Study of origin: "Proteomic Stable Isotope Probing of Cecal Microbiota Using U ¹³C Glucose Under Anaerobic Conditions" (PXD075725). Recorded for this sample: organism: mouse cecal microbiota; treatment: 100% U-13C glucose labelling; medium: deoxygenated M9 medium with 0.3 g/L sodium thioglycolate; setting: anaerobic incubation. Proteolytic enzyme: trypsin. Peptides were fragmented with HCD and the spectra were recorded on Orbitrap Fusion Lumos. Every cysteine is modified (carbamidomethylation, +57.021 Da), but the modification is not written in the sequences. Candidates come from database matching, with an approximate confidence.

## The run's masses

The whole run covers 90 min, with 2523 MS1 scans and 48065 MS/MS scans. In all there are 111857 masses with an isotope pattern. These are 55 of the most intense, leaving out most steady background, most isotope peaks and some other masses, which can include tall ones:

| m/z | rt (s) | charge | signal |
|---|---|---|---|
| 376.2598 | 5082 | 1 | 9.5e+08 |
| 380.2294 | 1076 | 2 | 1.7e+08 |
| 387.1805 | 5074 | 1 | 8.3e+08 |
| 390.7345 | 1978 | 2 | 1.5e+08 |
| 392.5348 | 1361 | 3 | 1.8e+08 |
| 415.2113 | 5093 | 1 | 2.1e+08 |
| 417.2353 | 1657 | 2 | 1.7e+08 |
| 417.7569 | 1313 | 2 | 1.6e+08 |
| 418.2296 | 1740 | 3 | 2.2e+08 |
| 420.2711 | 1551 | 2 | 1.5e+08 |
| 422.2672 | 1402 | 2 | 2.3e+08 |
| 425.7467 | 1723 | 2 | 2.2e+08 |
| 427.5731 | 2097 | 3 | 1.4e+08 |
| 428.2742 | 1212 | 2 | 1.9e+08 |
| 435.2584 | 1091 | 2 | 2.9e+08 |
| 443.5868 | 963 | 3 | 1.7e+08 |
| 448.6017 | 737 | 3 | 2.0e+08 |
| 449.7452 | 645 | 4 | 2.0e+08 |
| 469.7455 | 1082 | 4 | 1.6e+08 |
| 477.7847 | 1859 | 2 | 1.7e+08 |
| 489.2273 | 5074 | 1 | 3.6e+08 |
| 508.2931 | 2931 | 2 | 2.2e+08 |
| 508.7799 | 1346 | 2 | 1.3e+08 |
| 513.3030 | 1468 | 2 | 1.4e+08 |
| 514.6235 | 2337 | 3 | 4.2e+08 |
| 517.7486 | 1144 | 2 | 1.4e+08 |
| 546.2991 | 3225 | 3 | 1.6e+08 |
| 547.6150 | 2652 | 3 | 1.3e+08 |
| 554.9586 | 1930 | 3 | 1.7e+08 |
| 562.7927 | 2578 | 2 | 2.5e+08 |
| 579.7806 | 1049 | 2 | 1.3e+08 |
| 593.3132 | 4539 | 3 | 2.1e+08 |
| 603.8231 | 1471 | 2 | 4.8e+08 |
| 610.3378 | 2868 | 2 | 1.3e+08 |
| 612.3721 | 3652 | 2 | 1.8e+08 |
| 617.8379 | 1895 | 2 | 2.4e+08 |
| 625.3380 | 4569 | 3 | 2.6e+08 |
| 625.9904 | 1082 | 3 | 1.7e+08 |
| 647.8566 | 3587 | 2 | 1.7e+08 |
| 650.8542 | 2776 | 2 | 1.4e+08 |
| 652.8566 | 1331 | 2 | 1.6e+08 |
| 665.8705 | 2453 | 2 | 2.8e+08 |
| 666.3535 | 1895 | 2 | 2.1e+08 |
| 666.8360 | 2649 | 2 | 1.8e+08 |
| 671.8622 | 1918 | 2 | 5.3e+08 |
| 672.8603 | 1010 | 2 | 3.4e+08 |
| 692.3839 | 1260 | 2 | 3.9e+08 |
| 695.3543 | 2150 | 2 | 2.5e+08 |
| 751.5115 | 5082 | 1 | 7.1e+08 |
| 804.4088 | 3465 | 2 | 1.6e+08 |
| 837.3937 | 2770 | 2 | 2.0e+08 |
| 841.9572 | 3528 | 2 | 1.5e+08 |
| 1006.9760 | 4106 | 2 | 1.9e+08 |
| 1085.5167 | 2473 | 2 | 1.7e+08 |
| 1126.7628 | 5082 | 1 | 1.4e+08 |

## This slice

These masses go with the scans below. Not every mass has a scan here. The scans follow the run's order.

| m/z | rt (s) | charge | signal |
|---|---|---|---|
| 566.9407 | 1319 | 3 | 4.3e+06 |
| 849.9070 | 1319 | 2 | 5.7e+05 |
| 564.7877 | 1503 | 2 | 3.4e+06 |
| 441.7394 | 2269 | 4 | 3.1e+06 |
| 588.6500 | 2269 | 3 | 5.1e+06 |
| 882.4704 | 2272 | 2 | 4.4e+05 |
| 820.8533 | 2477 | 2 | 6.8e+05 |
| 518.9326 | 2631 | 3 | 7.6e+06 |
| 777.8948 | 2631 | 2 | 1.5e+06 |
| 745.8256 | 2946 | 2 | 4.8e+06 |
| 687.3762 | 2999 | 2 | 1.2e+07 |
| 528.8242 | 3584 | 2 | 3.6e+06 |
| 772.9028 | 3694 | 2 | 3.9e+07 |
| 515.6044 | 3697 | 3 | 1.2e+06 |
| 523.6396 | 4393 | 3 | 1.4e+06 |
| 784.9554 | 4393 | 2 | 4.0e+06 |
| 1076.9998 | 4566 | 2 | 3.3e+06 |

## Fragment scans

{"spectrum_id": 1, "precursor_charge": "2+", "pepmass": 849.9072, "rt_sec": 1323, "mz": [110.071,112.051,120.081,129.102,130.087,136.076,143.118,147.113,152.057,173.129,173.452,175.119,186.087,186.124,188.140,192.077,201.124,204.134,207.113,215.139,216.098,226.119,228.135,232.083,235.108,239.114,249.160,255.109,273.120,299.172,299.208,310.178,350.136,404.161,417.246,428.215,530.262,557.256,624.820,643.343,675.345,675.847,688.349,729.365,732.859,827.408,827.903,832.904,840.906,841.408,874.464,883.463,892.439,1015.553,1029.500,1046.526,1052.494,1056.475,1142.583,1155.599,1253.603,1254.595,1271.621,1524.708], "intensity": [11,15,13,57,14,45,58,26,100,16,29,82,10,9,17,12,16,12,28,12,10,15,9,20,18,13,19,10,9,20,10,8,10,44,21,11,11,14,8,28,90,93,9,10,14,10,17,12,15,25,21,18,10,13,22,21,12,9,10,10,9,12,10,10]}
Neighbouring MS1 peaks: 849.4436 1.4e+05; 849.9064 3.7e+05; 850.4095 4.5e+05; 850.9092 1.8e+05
Rank 1: AYDTNAYTRPEIER 90%
Annotated peaks: 175.12 [y1] | 417.25 [y3] | 643.34 [y5] | 624.82 [y10++] | 675.35 [y11++] | 732.86 [y12++] | 235.11 [b2] | 350.14 [b3] | 1056.48 [b9] | 1524.71 [b13] | 883.46 [y7-NH3] | 1046.53 [y8-NH3] | 207.11 [a2] | 840.91 [prec-H2O++] | 136.08 [imm Y] | 675.85 [y11++ isotope] | 841.41 [prec-H2O++ isotope]

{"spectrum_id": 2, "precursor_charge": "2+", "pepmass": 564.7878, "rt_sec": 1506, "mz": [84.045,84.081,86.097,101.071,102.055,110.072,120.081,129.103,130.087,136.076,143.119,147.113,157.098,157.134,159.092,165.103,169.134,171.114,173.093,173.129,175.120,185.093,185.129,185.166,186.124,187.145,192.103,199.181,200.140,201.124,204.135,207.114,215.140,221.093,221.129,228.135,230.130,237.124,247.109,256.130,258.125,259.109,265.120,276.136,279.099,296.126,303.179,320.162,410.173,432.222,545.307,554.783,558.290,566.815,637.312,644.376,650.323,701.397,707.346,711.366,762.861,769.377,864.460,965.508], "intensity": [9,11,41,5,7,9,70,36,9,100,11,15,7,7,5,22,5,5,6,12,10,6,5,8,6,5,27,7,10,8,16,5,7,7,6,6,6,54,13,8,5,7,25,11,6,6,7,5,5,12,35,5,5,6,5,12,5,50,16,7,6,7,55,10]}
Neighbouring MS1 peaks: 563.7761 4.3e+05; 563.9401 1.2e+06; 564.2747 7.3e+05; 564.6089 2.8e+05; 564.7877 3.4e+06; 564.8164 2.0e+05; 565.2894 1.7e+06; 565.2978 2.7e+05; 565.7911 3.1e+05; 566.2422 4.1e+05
Rank 1: YTYGVLERQ 99%
Annotated peaks: 303.18 [y2] | 432.22 [y3] | 545.31 [y4] | 644.38 [y5] | 701.40 [y6] | 864.46 [y7] | 965.51 [y8] | 265.12 [b2] | 247.11 [b2-H2O] | 410.17 [b3-H2O] | 237.12 [a2] | 129.10 [int(GV-CO)] | 157.10 [int(GV)] | 221.09 [int(YG)] | 320.16 [int(YGV)] | 84.05 [imm E-H2O] | 86.10 [imm L/I] | 101.07 [imm Q] | 102.06 [imm E] | 136.08 [imm Y]

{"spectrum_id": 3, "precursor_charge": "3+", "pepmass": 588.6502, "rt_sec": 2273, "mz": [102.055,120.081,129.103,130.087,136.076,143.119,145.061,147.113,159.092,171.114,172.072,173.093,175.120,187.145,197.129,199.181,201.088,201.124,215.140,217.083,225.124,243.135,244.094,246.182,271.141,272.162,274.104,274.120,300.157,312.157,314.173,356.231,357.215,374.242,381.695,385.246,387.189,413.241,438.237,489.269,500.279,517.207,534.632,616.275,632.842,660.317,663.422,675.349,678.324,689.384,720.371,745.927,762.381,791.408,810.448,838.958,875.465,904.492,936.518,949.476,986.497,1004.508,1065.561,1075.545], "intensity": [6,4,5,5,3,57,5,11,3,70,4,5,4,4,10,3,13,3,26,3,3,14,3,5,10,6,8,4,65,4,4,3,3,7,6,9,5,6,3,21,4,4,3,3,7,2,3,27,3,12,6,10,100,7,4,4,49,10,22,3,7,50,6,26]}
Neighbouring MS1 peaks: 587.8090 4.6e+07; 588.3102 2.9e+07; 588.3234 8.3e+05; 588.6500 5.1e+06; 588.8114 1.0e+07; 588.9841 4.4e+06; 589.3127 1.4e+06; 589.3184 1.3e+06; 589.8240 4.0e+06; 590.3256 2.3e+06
Rank 1: SGELLMRPLKESFEK 90%
Annotated peaks: 147.11 [y1] | 489.27 [y8++] | 632.84 [y10++] | 689.38 [y11++] | 745.93 [y12++] | 810.45 [y13++] | 838.96 [y14++] | 145.06 [b2] | 274.10 [b3] | 387.19 [b4] | 129.10 [y1-H2O] | 130.09 [y1-NH3] | 102.06 [imm E] | 120.08 [imm F]
Probable second peptide in the scan: VAEISWDQVK, 2+, precursor 587.81. Ions: 171.11 [b2] | 246.18 [y2] | 300.16 [b3] | 374.24 [y3] | 413.24 [b4] | 675.35 [y5] | 762.38 [y6] | 875.47 [y7] | 1004.51 [y8] | 1075.55 [y9]

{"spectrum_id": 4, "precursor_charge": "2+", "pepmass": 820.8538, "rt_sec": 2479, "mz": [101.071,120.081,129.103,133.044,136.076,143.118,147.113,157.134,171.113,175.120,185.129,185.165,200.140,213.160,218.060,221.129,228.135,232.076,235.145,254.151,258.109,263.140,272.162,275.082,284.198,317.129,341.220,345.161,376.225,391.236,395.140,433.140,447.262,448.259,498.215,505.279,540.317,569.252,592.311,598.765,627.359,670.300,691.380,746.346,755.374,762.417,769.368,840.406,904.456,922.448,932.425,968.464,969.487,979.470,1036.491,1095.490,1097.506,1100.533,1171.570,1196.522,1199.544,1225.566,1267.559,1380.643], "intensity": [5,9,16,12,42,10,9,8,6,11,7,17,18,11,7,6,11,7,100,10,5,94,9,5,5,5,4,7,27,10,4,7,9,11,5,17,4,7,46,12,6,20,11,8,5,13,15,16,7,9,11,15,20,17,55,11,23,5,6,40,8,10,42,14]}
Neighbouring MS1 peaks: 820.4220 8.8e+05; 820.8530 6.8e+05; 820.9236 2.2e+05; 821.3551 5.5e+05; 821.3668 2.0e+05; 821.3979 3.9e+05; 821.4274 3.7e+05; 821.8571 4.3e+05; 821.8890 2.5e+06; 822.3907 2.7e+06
Rank 1: MADDIYWAENEQR 90%
Annotated peaks: 175.12 [y1] | 746.35 [y6] | 932.43 [y7] | 1095.49 [y8] | 433.14 [b4] | 101.07 [imm Q] | 136.08 [imm Y]

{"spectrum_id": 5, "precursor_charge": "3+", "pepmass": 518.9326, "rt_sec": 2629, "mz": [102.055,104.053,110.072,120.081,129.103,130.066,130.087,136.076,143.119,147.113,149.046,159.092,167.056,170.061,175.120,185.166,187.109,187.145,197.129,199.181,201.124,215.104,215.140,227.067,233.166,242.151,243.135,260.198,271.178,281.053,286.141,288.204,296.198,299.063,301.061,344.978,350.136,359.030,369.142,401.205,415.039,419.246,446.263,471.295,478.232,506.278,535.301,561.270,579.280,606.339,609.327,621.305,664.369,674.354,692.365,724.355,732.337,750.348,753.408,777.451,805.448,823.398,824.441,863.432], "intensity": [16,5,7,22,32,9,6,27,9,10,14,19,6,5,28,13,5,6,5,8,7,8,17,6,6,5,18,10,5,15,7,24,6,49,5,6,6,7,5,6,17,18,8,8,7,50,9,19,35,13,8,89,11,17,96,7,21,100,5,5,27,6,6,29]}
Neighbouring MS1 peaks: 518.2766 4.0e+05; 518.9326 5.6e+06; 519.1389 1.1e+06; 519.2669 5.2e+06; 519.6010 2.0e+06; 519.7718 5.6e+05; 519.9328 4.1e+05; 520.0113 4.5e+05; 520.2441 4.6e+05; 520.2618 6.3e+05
Rank 1: KYGETLLEDSMIR 99%
Annotated peaks: 175.12 [y1] | 288.20 [y2] | 419.25 [y3] | 506.28 [y4] | 621.31 [y5] | 750.35 [y6] | 863.43 [y7] | 478.23 [b4] | 579.28 [b5] | 692.37 [b6] | 805.45 [b7] | 271.18 [y2-NH3] | 732.34 [y6-H2O] | 561.27 [b5-H2O] | 674.35 [b6-H2O] | 664.37 [a6] | 777.45 [a7] | 187.15 [int(TL-CO)] | 197.13 [int(TL-H2O)] | 215.14 [int(TL)] | 243.14 [int(LE)] | 350.14 [int(YGE)] | 401.21 [int(GETL)] | 102.06 [imm E] | 104.05 [imm M] | 136.08 [imm Y]

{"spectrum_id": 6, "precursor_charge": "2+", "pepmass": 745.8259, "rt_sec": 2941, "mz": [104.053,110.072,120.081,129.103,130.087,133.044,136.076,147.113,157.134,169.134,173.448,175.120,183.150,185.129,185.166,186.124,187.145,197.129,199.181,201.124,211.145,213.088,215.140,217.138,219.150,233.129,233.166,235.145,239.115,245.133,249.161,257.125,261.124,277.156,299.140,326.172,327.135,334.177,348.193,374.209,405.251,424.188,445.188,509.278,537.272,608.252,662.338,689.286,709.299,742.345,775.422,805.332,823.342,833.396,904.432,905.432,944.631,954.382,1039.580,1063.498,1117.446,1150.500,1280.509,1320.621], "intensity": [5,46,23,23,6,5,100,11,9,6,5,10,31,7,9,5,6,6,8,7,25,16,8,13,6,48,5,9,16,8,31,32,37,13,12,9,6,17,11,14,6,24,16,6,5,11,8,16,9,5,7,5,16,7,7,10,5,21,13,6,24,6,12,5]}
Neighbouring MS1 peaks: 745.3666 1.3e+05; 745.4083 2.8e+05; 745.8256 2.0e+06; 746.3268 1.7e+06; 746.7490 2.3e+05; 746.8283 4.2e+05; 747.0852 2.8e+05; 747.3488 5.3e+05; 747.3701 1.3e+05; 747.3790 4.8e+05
Rank 1: LPYYMNTYGMHT 99%
Annotated peaks: 257.13 [y2] | 445.19 [y4] | 608.25 [y5] | 709.30 [y6] | 823.34 [y7] | 954.38 [y8] | 1117.45 [y9] | 1280.51 [y10] | 689.29 [y11++] | 211.15 [b2] | 374.21 [b3] | 537.27 [b4] | 239.12 [y2-H2O] | 805.33 [y7-H2O] | 183.15 [a2] | 509.28 [a4] | 233.13 [int(PY-CO)] | 261.12 [int(PY)] | 299.14 [int(YY-CO)] | 327.14 [int(YY)] | 424.19 [int(PYY)] | 104.05 [imm M] | 110.07 [imm H] | 136.08 [imm Y]

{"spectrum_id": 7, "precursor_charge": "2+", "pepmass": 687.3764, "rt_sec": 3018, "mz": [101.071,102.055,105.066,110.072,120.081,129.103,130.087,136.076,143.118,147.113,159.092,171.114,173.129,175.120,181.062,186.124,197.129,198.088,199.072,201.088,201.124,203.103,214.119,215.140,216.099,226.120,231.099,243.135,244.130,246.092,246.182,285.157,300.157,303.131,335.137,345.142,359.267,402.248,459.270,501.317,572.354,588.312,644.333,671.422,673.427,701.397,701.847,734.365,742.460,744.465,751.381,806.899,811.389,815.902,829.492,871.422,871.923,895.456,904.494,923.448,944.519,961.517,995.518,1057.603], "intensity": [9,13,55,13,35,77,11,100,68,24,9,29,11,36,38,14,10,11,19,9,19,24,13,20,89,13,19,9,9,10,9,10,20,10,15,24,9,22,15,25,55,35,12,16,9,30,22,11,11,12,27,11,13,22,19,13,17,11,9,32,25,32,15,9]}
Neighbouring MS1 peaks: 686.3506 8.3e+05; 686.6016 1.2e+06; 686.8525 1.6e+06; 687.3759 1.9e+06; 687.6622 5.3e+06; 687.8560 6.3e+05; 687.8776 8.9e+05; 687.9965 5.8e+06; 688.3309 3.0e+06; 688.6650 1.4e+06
Rank 1: GIELGCANSILVK 99%
Annotated peaks: 147.11 [y1] | 246.18 [y2] | 359.27 [y3] | 673.43 [y6] | 744.47 [y7] | 904.49 [y8] | 961.52 [y9] | 171.11 [b2] | 300.16 [b3] | 129.10 [y1-H2O] | 130.09 [y1-NH3] | 143.12 [a2] | 102.06 [imm E]
Probable second peptide in the scan: SQSQEVDDDIDKIENVAR, 3+, precursor 687.66. Ions: 175.12 [y1] | 216.10 [b2] | 303.13 [b3] | 459.27 [y4] | 588.31 [y5] | 701.40 [y6] | 829.49 [y7] | 944.52 [y8] | 1057.60 [y9]

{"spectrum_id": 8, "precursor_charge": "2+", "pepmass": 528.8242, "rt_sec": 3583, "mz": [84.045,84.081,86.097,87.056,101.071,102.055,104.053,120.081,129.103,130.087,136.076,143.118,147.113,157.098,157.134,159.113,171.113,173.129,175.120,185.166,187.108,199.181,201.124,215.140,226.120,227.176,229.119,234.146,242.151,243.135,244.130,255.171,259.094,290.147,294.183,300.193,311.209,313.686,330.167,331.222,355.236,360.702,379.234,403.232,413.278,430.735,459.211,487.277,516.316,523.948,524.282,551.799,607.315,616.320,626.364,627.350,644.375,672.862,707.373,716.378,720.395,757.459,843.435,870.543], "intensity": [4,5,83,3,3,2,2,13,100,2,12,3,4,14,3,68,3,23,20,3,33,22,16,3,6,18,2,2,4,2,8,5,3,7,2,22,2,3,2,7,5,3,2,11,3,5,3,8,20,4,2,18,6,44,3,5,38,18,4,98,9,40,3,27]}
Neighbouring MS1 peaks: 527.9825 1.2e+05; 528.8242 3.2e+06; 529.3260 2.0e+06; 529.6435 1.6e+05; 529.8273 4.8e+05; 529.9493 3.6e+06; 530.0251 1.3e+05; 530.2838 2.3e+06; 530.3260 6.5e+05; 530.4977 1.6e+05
Rank 1: SVILQILDR 99%
Annotated peaks: 175.12 [y1] | 290.15 [y2] | 403.23 [y3] | 516.32 [y4] | 644.38 [y5] | 757.46 [y6] | 379.23 [y6++] | 870.54 [y7] | 187.11 [b2] | 300.19 [b3] | 413.28 [b4] | 626.36 [y5-H2O] | 627.35 [y5-NH3] | 313.69 [y5-H2O++] | 159.11 [a2] | 199.18 [int(IL-CO)] | 201.12 [int(LD-CO)] | 227.18 [int(IL)] | 229.12 [int(LD)] | 242.15 [int(LQ)] | 355.24 [int(ILQ)] | 84.05 [imm Q-NH3] | 86.10 [imm L/I] | 101.07 [imm Q]

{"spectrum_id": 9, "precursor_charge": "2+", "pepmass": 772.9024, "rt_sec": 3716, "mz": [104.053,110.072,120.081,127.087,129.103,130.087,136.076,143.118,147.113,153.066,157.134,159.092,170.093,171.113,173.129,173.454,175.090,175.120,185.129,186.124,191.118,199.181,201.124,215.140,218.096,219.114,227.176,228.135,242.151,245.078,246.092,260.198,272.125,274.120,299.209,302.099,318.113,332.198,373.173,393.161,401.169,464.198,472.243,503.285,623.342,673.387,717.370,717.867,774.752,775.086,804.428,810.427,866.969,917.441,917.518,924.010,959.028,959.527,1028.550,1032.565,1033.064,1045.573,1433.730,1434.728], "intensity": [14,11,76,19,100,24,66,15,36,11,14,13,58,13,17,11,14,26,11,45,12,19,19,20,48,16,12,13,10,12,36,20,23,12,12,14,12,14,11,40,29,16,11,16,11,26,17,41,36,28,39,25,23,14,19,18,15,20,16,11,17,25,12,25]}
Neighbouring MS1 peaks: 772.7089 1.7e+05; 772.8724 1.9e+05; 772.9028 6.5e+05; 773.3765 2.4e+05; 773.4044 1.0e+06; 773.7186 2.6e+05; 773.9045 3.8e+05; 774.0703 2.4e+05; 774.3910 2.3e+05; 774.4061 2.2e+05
Rank 1: VGDEVQIMGLGADLK 99%
Annotated peaks: 147.11 [y1] | 260.20 [y2] | 503.29 [y5] | 673.39 [y7] | 804.43 [y8] | 917.52 [y9] | 1045.57 [y10] | 272.13 [b3] | 401.17 [b4] | 130.09 [y1-NH3] | 1028.55 [y10-NH3] | 129.10 [a2] | 373.17 [a4] | 228.14 [int(GLG)] | 242.15 [int(LGA)] | 302.10 [int(GDE)] | 104.05 [imm M]

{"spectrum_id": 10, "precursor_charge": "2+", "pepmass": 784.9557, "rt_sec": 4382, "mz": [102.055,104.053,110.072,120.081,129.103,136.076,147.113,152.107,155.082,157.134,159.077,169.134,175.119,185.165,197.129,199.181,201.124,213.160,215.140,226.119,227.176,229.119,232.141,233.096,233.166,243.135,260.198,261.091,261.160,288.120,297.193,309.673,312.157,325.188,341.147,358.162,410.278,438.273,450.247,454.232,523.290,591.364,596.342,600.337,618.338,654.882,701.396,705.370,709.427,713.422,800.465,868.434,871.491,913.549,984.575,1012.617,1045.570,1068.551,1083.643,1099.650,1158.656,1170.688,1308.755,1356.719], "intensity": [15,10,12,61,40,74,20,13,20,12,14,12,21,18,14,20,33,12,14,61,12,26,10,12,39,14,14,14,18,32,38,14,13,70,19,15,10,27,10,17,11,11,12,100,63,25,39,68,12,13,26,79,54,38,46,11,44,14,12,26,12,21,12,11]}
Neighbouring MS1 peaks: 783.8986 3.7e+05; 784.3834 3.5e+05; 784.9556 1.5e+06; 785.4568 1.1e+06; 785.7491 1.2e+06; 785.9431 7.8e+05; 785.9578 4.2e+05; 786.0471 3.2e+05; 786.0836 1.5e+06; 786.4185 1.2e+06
Rank 1: IFPGAVISAIPQDLK 99%
Annotated peaks: 147.11 [y1] | 260.20 [y2] | 600.34 [y5] | 713.42 [y6] | 871.49 [y8] | 984.58 [y9] | 1083.64 [y10] | 1308.76 [y13] | 654.88 [y13++] | 261.16 [b2] | 129.10 [y1-H2O] | 233.17 [a2] | 226.12 [int(PGA)] | 325.19 [int(PGAV)] | 341.15 [int(PQD)] | 438.27 [int(PGAVI)] | 454.23 [int(IPQD)] | 120.08 [imm F]

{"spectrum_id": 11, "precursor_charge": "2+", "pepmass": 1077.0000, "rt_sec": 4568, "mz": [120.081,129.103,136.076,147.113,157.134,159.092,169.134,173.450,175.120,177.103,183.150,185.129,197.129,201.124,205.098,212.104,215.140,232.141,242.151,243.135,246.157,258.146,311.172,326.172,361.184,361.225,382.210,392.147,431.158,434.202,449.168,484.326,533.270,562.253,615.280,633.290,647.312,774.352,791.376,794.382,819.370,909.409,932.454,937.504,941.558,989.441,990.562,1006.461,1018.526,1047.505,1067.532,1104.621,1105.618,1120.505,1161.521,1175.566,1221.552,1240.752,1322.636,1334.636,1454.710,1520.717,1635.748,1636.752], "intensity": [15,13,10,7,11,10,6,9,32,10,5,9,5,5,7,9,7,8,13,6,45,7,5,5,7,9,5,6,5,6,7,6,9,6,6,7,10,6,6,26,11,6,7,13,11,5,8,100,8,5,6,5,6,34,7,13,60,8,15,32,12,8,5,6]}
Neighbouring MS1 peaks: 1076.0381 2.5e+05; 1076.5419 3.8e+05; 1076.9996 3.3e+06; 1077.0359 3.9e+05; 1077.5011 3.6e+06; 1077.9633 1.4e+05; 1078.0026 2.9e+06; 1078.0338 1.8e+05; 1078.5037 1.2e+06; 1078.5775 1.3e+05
Rank 1: ALGFEDWLTNPDFNTADAR 99%
Annotated peaks: 175.12 [y1] | 246.16 [y2] | 361.18 [y3] | 533.27 [y5] | 647.31 [y6] | 794.38 [y7] | 909.41 [y8] | 1006.46 [y9] | 1120.51 [y10] | 1221.55 [y11] | 1334.64 [y12] | 1520.72 [y13] | 1635.75 [y14] | 185.13 [b2] | 242.15 [b3] | 633.29 [b6] | 819.37 [b7] | 932.45 [b8] | 989.44 [y9-NH3] | 615.28 [b6-H2O] | 157.13 [a2] | 791.38 [a7] | 177.10 [int(GF-CO)] | 197.13 [int(LT-H2O)] | 205.10 [int(GF)] | 212.10 [int(NP)] | 215.14 [int(LT)] | 392.15 [int(FED)] | 431.16 [int(EDW)] | 434.20 [int(FNTA)] | 449.17 [int(GFED)] | 120.08 [imm F] | 159.09 [imm W] | 1636.75 [y14 isotope]

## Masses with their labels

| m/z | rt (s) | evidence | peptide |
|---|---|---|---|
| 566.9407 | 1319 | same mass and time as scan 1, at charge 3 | AYDTNAYTRPEIER |
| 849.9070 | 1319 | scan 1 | AYDTNAYTRPEIER |
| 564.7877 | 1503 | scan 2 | YTYGVLERQ |
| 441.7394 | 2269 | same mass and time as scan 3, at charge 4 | SGELLMRPLKESFEK |
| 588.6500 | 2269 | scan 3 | SGELLMRPLKESFEK |
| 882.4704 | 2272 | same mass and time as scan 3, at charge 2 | SGELLMRPLKESFEK |
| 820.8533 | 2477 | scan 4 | MADDIYWAENEQR |
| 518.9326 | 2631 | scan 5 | KYGETLLEDSMIR |
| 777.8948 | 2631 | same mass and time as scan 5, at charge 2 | KYGETLLEDSMIR |
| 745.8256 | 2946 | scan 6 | LPYYMNTYGMHT |
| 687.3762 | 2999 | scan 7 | GIELGCANSILVK |
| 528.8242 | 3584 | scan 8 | SVILQILDR |
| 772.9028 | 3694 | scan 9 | VGDEVQIMGLGADLK |
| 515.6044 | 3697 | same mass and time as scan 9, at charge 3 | VGDEVQIMGLGADLK |
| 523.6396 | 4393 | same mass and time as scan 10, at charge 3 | IFPGAVISAIPQDLK |
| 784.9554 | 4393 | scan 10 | IFPGAVISAIPQDLK |
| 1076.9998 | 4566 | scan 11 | ALGFEDWLTNPDFNTADAR |